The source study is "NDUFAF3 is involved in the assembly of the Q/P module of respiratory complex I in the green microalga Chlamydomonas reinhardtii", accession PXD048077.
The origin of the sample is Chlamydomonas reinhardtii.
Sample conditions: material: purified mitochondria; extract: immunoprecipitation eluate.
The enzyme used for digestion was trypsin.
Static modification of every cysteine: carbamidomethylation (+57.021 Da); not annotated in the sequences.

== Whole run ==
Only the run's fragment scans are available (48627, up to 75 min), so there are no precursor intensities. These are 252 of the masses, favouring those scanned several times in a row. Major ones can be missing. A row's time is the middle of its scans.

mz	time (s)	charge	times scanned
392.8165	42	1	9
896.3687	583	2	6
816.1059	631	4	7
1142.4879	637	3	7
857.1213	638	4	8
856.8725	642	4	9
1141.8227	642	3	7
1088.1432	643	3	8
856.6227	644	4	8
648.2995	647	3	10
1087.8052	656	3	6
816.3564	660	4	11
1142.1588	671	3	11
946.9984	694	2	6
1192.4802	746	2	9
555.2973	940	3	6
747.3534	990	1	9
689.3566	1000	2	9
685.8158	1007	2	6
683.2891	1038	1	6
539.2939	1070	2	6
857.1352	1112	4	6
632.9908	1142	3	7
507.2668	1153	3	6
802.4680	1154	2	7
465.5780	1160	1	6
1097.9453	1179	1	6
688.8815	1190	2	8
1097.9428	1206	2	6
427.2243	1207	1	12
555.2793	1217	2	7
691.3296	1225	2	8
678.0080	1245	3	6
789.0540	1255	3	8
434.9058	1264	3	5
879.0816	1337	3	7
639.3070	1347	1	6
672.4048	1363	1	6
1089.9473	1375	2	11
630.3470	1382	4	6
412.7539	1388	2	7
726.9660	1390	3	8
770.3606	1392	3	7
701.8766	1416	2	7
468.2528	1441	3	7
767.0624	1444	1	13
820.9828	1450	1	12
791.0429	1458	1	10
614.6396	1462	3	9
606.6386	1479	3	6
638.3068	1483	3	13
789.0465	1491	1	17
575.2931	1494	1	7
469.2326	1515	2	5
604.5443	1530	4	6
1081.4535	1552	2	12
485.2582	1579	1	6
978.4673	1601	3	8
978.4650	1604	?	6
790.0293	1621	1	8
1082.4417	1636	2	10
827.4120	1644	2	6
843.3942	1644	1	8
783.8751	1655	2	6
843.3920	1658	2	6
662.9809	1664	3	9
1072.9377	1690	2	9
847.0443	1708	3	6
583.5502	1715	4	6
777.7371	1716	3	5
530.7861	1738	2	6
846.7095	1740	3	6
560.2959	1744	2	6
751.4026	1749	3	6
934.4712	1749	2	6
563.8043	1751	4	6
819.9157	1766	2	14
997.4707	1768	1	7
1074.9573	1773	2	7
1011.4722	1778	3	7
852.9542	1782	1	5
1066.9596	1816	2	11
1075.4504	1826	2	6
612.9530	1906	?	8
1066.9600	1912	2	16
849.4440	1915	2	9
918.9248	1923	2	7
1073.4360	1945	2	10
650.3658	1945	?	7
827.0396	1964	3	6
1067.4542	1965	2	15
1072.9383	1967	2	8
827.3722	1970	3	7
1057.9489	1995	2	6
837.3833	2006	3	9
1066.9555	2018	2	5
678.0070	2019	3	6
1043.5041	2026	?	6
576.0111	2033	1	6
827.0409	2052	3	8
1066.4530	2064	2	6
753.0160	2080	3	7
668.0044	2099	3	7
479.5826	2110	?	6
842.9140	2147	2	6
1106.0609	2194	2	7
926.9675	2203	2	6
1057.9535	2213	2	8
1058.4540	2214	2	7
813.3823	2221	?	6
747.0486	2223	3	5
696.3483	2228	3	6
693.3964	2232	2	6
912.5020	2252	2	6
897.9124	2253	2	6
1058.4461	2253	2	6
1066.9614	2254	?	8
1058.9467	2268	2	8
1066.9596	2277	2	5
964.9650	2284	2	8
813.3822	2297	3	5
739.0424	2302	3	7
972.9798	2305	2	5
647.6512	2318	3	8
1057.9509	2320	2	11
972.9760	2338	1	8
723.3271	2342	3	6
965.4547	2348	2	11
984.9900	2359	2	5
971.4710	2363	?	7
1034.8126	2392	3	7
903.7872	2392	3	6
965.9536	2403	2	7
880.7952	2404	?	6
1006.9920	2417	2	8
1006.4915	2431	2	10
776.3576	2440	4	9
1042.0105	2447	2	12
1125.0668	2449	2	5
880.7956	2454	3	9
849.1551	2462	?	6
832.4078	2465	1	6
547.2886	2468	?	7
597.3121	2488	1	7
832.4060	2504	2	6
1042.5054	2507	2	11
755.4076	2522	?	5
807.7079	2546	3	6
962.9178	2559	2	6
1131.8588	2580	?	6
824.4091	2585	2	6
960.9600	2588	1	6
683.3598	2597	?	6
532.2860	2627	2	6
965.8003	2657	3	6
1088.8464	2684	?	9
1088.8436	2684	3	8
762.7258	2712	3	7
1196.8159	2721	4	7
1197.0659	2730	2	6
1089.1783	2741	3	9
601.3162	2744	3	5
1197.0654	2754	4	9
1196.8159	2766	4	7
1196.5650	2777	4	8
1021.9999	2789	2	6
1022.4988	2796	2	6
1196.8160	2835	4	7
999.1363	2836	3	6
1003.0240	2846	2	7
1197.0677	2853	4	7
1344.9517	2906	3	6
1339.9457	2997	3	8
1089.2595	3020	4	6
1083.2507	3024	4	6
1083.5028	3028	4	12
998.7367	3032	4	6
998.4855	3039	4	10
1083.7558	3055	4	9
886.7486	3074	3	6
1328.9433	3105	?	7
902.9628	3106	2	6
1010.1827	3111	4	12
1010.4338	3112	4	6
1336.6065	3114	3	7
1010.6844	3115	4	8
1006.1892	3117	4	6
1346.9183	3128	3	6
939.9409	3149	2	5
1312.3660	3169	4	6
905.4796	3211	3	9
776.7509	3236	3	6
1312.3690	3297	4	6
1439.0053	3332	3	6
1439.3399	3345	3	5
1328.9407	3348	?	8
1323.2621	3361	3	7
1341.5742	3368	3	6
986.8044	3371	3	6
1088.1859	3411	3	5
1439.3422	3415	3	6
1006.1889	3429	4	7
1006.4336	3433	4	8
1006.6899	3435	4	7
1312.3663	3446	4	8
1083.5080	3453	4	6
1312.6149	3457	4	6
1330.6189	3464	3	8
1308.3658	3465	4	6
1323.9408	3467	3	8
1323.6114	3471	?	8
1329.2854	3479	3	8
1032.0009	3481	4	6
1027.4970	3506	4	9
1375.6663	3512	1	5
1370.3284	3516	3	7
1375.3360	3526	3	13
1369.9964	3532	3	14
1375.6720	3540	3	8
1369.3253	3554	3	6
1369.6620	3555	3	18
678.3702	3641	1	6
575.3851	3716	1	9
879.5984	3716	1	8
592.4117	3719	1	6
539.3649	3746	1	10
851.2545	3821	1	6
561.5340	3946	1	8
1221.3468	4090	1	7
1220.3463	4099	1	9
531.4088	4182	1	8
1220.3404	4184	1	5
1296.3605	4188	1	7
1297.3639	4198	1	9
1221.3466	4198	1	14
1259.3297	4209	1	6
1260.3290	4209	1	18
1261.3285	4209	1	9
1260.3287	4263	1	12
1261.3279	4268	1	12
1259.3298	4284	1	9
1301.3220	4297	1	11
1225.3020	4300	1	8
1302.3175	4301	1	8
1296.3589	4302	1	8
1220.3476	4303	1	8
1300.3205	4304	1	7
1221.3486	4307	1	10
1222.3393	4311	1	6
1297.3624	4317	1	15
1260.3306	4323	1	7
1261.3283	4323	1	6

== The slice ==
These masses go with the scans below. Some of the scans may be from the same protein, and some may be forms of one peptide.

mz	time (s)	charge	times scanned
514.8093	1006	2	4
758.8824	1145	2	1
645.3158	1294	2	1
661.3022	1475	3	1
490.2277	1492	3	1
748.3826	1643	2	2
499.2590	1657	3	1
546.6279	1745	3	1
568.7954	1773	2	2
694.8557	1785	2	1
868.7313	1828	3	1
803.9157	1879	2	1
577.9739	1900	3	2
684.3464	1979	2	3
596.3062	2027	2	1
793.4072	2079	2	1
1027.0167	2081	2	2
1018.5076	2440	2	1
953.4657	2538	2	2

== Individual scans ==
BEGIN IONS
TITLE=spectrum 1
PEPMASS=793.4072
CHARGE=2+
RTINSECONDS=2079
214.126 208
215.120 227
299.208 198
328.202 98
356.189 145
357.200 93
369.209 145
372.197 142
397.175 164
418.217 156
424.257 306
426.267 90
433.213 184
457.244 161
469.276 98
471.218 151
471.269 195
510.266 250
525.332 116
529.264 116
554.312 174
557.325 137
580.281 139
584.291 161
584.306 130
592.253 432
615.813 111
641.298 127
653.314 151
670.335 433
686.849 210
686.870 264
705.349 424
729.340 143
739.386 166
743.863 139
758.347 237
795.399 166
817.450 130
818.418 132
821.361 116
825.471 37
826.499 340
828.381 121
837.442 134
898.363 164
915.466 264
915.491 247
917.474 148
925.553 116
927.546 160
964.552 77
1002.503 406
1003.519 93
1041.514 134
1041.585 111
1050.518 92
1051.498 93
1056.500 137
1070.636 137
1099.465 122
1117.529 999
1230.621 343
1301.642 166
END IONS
Candidate sequences:
- AAAAALDSPLLCGEAR | 99%
Protein: Uncharacterized protein (CHLRE_09g394350v5, A0A2K3DDA3)
Fragment matches: 1117.529 = y10 | 592.253 = y5 | 1002.503 = y9 | 1230.621 = y11 | 915.466 = y8 | 686.849 = y13(2+) | 1301.642 = y12 | 653.314 = b8-H2O | 356.189 = b5 | 818.418 = y7 | 584.306 = b7 | 615.813 = y11(2+) | 469.276 = b6

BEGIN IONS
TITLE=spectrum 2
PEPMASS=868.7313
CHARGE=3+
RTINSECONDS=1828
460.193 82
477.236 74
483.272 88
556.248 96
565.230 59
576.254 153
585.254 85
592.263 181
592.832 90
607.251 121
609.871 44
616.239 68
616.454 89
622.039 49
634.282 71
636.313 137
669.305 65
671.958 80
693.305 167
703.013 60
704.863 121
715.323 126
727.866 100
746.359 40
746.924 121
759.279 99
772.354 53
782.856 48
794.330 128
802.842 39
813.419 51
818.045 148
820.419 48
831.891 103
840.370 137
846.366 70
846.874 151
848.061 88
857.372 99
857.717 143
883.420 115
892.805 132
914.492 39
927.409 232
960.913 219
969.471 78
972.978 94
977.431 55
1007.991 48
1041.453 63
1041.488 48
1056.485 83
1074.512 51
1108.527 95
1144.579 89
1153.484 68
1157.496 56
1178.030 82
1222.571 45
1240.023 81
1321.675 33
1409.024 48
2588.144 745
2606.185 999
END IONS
Candidate sequences: no confident match

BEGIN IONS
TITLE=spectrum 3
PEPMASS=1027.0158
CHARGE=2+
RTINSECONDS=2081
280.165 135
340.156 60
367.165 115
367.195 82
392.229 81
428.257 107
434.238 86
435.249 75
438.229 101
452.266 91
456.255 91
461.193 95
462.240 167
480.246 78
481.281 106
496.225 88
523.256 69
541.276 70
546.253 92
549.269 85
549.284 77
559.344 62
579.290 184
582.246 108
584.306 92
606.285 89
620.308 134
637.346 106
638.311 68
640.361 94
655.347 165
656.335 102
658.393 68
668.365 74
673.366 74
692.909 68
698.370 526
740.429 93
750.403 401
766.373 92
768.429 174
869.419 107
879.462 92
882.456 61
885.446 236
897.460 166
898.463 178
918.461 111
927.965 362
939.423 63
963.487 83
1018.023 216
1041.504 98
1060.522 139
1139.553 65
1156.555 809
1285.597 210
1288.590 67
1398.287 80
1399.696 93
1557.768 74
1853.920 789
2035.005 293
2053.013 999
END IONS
Candidate sequences:
- QAPSLSALEPSSPDDVAAAAR | 90%
Protein: Prolyl 4-hydroxylase alpha subunit domain-containing protein (CHLRE_12g504100v5, A0A2K3D315)
Fragment matches: 1156.555 = y12 | 1853.920 = y19 | 750.403 = b8-H2O | 885.446 = y9 | 1018.023 = p-H2O(2+) | 1285.597 = y13 | 898.463 = b9+i | 768.429 = b8 | 897.460 = b9 | 655.347 = b7 | 367.165 = b4-NH3 | 918.461 = y19-H2O(2+) | 656.335 = y7-NH3 | 1041.504 = y11-H2O | 740.429 = a8 | 584.306 = b6 | 879.462 = b9-H2O | 480.246 = b5-NH3 | 673.366 = y7 | 638.311 = b7-NH3 | 1139.553 = y12-NH3

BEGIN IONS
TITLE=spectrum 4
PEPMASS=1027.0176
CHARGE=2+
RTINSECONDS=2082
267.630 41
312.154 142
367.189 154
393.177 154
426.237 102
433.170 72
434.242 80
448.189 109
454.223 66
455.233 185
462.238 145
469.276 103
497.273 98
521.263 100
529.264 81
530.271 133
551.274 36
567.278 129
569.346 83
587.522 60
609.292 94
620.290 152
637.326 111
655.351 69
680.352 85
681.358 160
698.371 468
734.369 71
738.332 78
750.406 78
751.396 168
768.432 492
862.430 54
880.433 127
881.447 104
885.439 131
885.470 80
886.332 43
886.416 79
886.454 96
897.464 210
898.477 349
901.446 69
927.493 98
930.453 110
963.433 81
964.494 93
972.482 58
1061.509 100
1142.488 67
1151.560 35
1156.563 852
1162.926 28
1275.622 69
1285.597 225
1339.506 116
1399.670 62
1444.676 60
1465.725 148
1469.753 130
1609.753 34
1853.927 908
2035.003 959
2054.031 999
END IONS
Same precursor as scan 3 and at about the same time. Recurring here: scan 3's b7, b8, b9, y9, y12, y13 and y19.
Candidate sequences:
- QAPSLSALEPSSPDDVAAAAR | 90%
Protein: Prolyl 4-hydroxylase alpha subunit domain-containing protein (CHLRE_12g504100v5, A0A2K3D315)
Fragment matches: 1853.927 = y19 | 1156.563 = y12 | 768.432 = b8 | 1285.597 = y13 | 897.464 = b9 | 751.396 = b8-NH3 | 885.439 = y9 | 567.278 = b6-NH3 | 880.433 = b9-NH3 | 637.326 = b7-H2O | 469.276 = a5 | 497.273 = b5 | 750.406 = b8-H2O | 655.351 = b7 | 972.482 = y10 | 1151.560 = b12-NH3

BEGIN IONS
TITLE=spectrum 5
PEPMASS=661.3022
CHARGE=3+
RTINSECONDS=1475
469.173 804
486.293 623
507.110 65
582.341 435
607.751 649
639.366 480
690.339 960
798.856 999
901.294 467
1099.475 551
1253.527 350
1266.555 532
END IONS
Candidate sequences:
- DASLIESHDMDEGPAAPAR | 90%
Protein: Intraflagellar transport protein 46 (IFT46, A2T2X4)
Fragment matches: 607.751 = b11(2+) | 1099.475 = b10 | 1266.555 = y12 | 639.366 = y7 | 582.341 = y6

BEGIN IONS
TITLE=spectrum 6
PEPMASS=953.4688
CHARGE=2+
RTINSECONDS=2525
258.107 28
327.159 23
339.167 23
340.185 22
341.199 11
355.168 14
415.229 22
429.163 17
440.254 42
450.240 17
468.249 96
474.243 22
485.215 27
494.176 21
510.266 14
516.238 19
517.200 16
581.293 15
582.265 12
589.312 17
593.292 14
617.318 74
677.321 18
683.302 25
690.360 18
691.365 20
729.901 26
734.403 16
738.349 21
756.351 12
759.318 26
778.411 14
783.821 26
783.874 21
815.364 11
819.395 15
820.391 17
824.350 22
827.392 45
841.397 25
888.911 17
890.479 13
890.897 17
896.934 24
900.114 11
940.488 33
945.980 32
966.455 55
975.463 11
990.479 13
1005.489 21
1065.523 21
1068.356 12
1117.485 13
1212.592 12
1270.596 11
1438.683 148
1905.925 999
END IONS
Candidate sequences:
- LPEQPEFVFEEEASVR | 90%
Protein: Mitochondrial inner membrane translocase (CHLRE_10g434250v5, A0A2K3DA29)
Fragment matches: 1905.925 = p | 1438.683 = y12 | 468.249 = b4 | 966.455 = y8 | 440.254 = a4 | 940.488 = b8 | 841.397 = b7 | 896.934 = y15(2+) | 415.229 = y4-NH3 | 340.185 = b3 | 783.874 = y13(2+) | 1065.523 = y9 | 677.321 = b6-NH3 | 450.240 = b4-H2O | 819.395 = y7 | 1212.592 = y10

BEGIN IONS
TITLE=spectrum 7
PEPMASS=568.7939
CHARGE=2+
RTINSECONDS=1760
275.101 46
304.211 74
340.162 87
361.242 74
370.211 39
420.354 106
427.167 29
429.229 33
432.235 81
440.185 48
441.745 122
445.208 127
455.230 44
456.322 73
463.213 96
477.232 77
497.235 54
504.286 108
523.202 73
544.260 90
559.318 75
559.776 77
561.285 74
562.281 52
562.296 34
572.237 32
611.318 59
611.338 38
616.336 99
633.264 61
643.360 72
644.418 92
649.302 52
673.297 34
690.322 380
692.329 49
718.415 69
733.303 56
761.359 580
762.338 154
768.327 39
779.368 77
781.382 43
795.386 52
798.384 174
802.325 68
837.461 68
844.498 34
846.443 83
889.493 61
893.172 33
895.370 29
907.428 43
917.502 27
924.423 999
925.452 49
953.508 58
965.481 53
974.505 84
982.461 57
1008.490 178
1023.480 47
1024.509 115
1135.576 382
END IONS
Candidate sequences:
- LVYAEEWAR | 99%
Protein: Prolyl 4-hydroxylase alpha subunit domain-containing protein (CHLRE_12g504100v5, A0A2K3D315)
Fragment matches: 924.423 = y7 | 761.359 = y6 | 690.322 = y5 | 432.235 = y3 | 561.285 = y4 | 673.297 = y5-NH3

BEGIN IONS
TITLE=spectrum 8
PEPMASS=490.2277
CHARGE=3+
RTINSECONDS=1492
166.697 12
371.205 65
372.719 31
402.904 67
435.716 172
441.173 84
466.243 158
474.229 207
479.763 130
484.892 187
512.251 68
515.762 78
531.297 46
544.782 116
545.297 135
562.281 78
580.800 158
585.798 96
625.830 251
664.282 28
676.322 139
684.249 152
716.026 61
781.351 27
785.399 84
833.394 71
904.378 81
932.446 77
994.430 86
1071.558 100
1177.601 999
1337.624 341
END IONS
Candidate sequences:
- MCFEVRDADVAR | 90%
Protein: mitochondrial processing peptidase (CHLRE_12g523850v5, A8J5P7)
Fragment matches: 1177.601 = y10 | 1337.624 = y11 | 785.399 = y7-NH3 | 515.762 = y9(2+) | 371.205 = int. VRD | 531.297 = y5

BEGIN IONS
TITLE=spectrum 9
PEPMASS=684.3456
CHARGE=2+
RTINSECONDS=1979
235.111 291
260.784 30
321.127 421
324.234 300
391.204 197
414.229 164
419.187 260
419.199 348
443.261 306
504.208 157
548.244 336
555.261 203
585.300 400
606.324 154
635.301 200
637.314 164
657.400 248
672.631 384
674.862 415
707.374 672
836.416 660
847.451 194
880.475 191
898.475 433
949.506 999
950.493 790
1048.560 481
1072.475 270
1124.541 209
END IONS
Candidate sequences:
- DFGVIETYQAPK | 99%
Protein: ADP-ribosylglycohydrolase (CHLRE_01g016150v5, A0A2K3E5T3)
Fragment matches: 949.506 = y8 | 707.374 = y6 | 836.416 = y7 | 1048.560 = y9 | 443.261 = y4 | 235.111 = a2 | 419.187 = b4 | 1124.541 = b10 | 606.324 = y5

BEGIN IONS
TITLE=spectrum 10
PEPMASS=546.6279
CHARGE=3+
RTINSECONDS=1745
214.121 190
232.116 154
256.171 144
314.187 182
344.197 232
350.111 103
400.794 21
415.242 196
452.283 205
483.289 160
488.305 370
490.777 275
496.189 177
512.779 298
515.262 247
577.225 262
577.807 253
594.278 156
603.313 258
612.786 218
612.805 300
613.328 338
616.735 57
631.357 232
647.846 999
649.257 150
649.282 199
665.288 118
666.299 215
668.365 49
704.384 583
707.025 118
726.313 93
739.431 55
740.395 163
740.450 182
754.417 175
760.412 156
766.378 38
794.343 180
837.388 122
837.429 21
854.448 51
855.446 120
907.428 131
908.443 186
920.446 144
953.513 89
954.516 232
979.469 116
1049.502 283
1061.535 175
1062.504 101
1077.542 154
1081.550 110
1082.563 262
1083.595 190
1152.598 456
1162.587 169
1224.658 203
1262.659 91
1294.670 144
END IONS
Candidate sequences:
- MVLAAAGAVNHDELVK | 99%
Protein: mitochondrial processing peptidase (CHLRE_12g523850v5, A8J5P7)
Fragment matches: 647.846 = y13(2+) | 704.384 = y14(2+) | 1152.598 = y11 | 488.305 = y4 | 512.779 = y9(2+) | 603.313 = y12-H2O(2+) | 344.197 = b3 | 415.242 = b4 | 214.121 = int. AAA | 740.395 = y6 | 1294.670 = y13 | 1081.550 = y10 | 953.513 = y8 | 854.448 = y7

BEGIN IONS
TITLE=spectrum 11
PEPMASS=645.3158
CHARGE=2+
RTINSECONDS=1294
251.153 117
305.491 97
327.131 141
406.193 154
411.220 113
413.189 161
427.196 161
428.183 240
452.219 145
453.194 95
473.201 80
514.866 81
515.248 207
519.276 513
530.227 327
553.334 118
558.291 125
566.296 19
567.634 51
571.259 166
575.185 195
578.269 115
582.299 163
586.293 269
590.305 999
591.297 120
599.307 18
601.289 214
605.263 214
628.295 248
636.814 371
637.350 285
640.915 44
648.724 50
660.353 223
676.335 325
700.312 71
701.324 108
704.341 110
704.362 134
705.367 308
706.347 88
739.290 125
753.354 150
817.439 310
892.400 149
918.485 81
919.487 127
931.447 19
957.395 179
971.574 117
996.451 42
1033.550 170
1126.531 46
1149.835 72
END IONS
Candidate sequences:
- AGENTLNAICAR | 99%
Protein: ADP-ribosylglycohydrolase (CHLRE_01g016150v5, A0A2K3E5T3)
Fragment matches: 590.305 = y5 | 519.276 = y4 | 636.814 = p-NH3(2+) | 817.439 = y7 | 586.293 = b6 | 601.289 = y11-NH3(2+) | 406.193 = y3 | 753.354 = b8-H2O | 558.291 = a6 | 704.341 = y6 | 918.485 = y8 | 473.201 = b5

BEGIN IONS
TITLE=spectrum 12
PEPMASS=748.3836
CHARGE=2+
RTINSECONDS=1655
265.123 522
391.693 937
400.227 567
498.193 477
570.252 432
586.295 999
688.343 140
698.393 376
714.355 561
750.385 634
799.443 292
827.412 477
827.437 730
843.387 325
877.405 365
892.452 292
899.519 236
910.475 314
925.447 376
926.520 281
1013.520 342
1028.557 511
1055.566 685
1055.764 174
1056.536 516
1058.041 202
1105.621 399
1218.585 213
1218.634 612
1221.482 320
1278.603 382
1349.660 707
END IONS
Candidate sequences:
- SINRDQLVEYMK | 99%
Protein: mitochondrial processing peptidase (CHLRE_12g523850v5, A8J5P7)
Fragment matches: 586.295 = b5 | 827.437 = b7 | 1349.660 = b11 | 1055.566 = b9 | 1218.634 = b10 | 714.355 = b6 | 570.252 = y4 | 1278.603 = y10-NH3 | 910.475 = y7 | 799.443 = a7 | 892.452 = y7-H2O | 926.520 = b8

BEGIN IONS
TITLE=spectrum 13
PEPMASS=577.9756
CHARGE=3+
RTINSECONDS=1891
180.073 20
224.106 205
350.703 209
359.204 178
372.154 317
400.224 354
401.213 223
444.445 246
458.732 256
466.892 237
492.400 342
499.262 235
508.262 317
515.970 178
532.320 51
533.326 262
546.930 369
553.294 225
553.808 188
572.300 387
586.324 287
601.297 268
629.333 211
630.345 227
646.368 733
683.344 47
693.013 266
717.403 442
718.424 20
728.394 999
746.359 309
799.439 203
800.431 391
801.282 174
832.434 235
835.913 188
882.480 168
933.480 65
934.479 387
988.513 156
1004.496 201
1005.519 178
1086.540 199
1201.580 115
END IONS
Candidate sequences:
- GSAAKDVVATDANPFLR | 90%
Protein: mitochondrial processing peptidase (CHLRE_12g523850v5, A8J5P7)
Fragment matches: 728.394 = b8 | 646.368 = y5 | 717.403 = y6 | 572.300 = p-NH3(3+) | 400.224 = b9(2+) | 508.262 = b11(2+) | 458.732 = y8-NH3(2+) | 832.434 = y7 | 629.333 = b7 | 799.439 = b9 | 1004.496 = y9 | 1086.540 = b12 | 359.204 = y6(2+) | 882.480 = b10-H2O | 933.480 = y8 | 532.320 = y4

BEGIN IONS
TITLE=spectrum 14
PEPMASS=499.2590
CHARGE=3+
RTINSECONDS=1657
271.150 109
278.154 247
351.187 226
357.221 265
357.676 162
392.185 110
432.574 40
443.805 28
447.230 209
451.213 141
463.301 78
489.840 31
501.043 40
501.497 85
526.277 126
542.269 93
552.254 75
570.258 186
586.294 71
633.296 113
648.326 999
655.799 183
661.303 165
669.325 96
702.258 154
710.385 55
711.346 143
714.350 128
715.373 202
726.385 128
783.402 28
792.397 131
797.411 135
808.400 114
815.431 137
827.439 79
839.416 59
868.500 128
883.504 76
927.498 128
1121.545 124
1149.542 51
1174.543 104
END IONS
The same neutral mass as scan 12, in a different charge state and at about the same time. The peaks in common include scan 12's b5, b6, b7 and y4.
Candidate sequences:
- SINRDQLVEYMK | 99%
Protein: mitochondrial processing peptidase (CHLRE_12g523850v5, A8J5P7)
Fragment matches: 648.326 = y10(2+) | 278.154 = y2 | 447.230 = y7-NH3(2+) | 570.258 = y4 | 357.676 = b6(2+) | 714.350 = b6 | 669.325 = y5 | 827.439 = b7 | 552.254 = y4-H2O | 586.294 = b5

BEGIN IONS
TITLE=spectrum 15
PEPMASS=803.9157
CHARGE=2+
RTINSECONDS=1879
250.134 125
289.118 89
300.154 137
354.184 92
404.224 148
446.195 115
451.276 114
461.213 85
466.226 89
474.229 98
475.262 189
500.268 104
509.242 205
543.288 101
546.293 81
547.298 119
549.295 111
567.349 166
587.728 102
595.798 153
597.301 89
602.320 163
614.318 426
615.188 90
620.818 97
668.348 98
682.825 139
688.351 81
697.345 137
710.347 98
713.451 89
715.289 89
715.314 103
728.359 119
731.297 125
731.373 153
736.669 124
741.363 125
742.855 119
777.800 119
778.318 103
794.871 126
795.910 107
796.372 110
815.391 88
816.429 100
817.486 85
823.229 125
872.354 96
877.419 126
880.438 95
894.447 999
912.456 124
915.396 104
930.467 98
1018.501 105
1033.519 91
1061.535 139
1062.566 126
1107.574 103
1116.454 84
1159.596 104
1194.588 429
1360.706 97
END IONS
Candidate sequences:
- VAELSNVYNAAAAASR | 99%
Protein: Uncharacterized protein (CHLRE_09g394350v5, A0A2K3DDA3)
Fragment matches: 894.447 = y9 | 1194.588 = y12 | 614.318 = b6 | 475.262 = y5 | 731.373 = y8 | 404.224 = y4 | 1061.535 = b10 | 300.154 = b3 | 877.419 = y9-NH3 | 500.268 = b5 | 1107.574 = y11 | 710.347 = y14-NH3(2+) | 546.293 = y6

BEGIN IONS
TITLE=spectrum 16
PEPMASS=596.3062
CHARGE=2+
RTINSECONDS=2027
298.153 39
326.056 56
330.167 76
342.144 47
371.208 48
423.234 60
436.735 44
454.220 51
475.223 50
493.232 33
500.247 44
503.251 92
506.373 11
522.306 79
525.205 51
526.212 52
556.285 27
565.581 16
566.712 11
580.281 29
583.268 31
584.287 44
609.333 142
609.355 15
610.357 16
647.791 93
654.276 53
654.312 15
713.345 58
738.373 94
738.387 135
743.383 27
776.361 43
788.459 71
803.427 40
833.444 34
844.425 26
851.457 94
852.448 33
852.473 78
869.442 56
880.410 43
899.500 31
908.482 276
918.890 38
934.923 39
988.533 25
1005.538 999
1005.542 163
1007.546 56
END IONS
Candidate sequences:
- DAPGLESYLAR | 99%
Protein: Uncharacterized protein (CHLRE_09g394350v5, A0A2K3DDA3)
Fragment matches: 1005.538 = y9 | 908.482 = y8 | 609.333 = y5 | 738.373 = y6 | 851.457 = y7 | 522.306 = y4 | 330.167 = int. LES | 833.444 = y7-H2O | 583.268 = b6

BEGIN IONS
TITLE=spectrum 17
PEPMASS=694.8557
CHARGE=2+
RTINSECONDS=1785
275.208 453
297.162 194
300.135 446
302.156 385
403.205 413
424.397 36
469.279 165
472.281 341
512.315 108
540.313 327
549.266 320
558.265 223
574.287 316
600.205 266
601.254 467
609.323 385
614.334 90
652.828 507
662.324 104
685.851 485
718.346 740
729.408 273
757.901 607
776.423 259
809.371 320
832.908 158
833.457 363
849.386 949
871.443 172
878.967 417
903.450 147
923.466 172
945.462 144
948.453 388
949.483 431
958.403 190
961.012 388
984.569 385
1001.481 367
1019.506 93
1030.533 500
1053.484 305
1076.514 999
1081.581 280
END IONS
Candidate sequences:
- GAALGAVMGAAAGESR | 90%
Protein: ADP-ribosylglycohydrolase (CHLRE_01g016150v5, A0A2K3E5T3)
Fragment matches: 1076.514 = y12 | 849.386 = y9 | 718.346 = y8 | 685.851 = p-H2O(2+) | 948.453 = y10 | 1001.481 = y11-H2O | 540.313 = b7 | 923.466 = b12-H2O | 512.315 = a7

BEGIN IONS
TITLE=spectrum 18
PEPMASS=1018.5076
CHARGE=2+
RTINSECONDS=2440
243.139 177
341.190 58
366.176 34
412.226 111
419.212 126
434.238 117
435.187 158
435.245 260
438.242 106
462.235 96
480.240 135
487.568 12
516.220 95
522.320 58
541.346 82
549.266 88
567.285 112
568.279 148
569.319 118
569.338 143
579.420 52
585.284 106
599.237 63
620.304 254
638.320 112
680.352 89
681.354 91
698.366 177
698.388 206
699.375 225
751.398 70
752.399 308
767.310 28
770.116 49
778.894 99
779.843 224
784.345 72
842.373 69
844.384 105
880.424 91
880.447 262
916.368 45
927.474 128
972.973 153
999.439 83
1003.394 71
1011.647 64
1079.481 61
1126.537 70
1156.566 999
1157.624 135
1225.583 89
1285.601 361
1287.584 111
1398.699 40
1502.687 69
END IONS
Compared with scan 3, this peptide measures about 17.02 Da lighter. Recurring here: that scan's y12 and y13. Shifted by that mass: scan 3's b6 to 567.285, b7 to 638.320, b8 to 751.398, b9 to 880.447.
Candidate sequences:
- (pyro)-QAPSLSALEPSSPDDVAAAAR | 90%
Protein: Prolyl 4-hydroxylase alpha subunit domain-containing protein (CHLRE_12g504100v5, A0A2K3D315)
Fragment matches: 1156.566 = y12 | 1285.601 = y13 | 880.447 = b9 | 620.304 = b7-H2O | 569.338 = int. PSLSAL | 480.240 = b5 | 927.474 = y19(2+) | 567.285 = b6 | 638.320 = b7 | 778.894 = y16(2+) | 462.235 = b5-H2O | 549.266 = b6-H2O | 751.398 = b8 | 599.237 = int. PSSPDD | 1398.699 = y14

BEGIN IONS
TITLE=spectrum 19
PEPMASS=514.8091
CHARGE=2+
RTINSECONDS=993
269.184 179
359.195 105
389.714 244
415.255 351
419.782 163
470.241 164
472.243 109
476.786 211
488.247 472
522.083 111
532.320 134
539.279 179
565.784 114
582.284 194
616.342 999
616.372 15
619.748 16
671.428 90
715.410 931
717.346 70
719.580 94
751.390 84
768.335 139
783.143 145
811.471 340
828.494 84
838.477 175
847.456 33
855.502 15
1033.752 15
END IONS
Candidate sequences:
- SLLVKEPSR | 98%
Protein: mitochondrial processing peptidase (CHLRE_12g523850v5, A8J5P7)
Fragment matches: 616.342 = y5 | 715.410 = y6 | 488.247 = y4 | 811.471 = y7-NH3 | 470.241 = y4-H2O | 828.494 = y7

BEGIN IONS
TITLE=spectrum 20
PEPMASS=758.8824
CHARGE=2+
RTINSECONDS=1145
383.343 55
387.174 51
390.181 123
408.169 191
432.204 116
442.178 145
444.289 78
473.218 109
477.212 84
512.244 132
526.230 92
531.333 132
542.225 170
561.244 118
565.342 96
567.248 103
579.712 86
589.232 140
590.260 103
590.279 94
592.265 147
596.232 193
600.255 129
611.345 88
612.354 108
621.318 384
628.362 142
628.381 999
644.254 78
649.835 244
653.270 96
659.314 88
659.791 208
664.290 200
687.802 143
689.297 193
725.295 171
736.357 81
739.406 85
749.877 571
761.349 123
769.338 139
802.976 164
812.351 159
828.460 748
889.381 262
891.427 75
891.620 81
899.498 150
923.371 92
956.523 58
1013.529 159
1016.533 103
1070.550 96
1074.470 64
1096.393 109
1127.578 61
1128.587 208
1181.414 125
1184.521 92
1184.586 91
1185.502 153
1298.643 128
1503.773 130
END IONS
Candidate sequences:
- FAGGGGGGGAAEPSAVVR | 99%
Protein: Uncharacterized protein (CHLRE_09g394350v5, A0A2K3DDA3)
Fragment matches: 628.381 = y6 | 828.460 = y8 | 749.877 = p-H2O(2+) | 621.318 = y15(2+) | 889.381 = b12 | 649.835 = y16(2+) | 689.297 = b10 | 1013.529 = y11 | 899.498 = y9 | 531.333 = y5 | 600.255 = b9-H2O | 1298.643 = y16 | 390.181 = b5 | 561.244 = b8 | 1070.550 = y12 | 1184.586 = y14 | 611.345 = y6-NH3 | 739.406 = y7-H2O | 444.289 = y4 | 1127.578 = y13 | 956.523 = y10

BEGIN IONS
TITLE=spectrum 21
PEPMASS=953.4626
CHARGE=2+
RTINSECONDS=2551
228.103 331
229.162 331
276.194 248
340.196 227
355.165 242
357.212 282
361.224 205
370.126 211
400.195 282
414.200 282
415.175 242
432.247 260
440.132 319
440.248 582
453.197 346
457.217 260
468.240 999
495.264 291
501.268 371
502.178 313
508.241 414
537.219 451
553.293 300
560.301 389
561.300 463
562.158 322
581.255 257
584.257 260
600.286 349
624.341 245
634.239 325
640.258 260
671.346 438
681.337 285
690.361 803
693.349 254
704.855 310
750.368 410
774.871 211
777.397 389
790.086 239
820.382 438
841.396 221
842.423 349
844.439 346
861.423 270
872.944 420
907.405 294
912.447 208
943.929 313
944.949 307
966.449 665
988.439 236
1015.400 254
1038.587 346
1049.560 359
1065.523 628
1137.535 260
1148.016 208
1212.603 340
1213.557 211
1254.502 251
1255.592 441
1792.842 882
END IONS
The same precursor as scan 6 and at about the same time. Shared peaks include scan 6's b4, b7, y8, y9 and y10.
Candidate sequences:
- LPEQPEFVFEEEASVR | 90%
Protein: Mitochondrial inner membrane translocase (CHLRE_10g434250v5, A0A2K3DA29)
Fragment matches: 468.240 = b4 | 1792.842 = y15 | 966.449 = y8 | 1065.523 = y9 | 440.248 = a4 | 561.300 = y5 | 1212.603 = y10 | 944.949 = p-NH3(2+) | 581.255 = int. PEQPE | 841.396 = b7 | 774.871 = y13-H2O(2+) | 361.224 = y3

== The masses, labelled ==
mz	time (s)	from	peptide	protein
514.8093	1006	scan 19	SLLVKEPSR	mitochondrial processing peptidase (A8J5P7)
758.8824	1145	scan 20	FAGGGGGGGAAEPSAVVR	Uncharacterized protein (A0A2K3DDA3)
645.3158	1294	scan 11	AGENTLNAICAR	ADP-ribosylglycohydrolase (A0A2K3E5T3)
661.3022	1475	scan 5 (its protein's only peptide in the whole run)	DASLIESHDMDEGPAAPAR	IFT46 (rests on one peptide)
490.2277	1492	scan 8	MCFEVRDADVAR	mitochondrial processing peptidase (A8J5P7)
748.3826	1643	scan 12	SINRDQLVEYMK	mitochondrial processing peptidase (A8J5P7)
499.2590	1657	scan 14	SINRDQLVEYMK	mitochondrial processing peptidase (A8J5P7)
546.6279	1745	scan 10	MVLAAAGAVNHDELVK	mitochondrial processing peptidase (A8J5P7)
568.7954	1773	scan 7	LVYAEEWAR	Prolyl 4-hydroxylase alpha subunit domain-containing protein (A0A2K3D315)
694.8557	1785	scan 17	GAALGAVMGAAAGESR	ADP-ribosylglycohydrolase (A0A2K3E5T3)
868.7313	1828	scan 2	unlabelled	-
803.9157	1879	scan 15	VAELSNVYNAAAAASR	Uncharacterized protein (A0A2K3DDA3)
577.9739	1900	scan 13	GSAAKDVVATDANPFLR	mitochondrial processing peptidase (A8J5P7)
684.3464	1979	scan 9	DFGVIETYQAPK	ADP-ribosylglycohydrolase (A0A2K3E5T3)
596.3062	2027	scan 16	DAPGLESYLAR	Uncharacterized protein (A0A2K3DDA3)
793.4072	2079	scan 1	AAAAALDSPLLCGEAR	Uncharacterized protein (A0A2K3DDA3)
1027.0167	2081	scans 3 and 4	QAPSLSALEPSSPDDVAAAAR	Prolyl 4-hydroxylase alpha subunit domain-containing protein (A0A2K3D315)
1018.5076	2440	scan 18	(pyro)-QAPSLSALEPSSPDDVAAAAR	Prolyl 4-hydroxylase alpha subunit domain-containing protein (A0A2K3D315)
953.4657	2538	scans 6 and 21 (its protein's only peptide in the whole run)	LPEQPEFVFEEEASVR	Mitochondrial inner membrane translocase (A0A2K3DA29) (rests on one peptide)

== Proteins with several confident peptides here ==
- Scans 1, 15, 16 and 20: 4 peptides of Uncharacterized protein (CHLRE_09g394350v5, A0A2K3DDA3). These scans cover residues 328-343, 735-750, 1309-1319 and 1521-1538 of its 1778 residues.
- Scans 3, 4, 7 and 18: 2 peptides of Prolyl 4-hydroxylase alpha subunit domain-containing protein (CHLRE_12g504100v5, A0A2K3D315). These scans cover residues 252-272 and 286-294 of its 346 residues.
- Scans 8, 10, 12, 13, 14 and 19: 5 peptides of mitochondrial processing peptidase (CHLRE_12g523850v5, A8J5P7). These scans cover residues 22-38, 222-233, 241-256, 276-284 and 394-405 of its 495 residues.
- Scans 9, 11 and 17: 3 peptides of ADP-ribosylglycohydrolase (CHLRE_01g016150v5, A0A2K3E5T3). These scans cover residues 40-51, 102-113 and 311-326 of its 376 residues.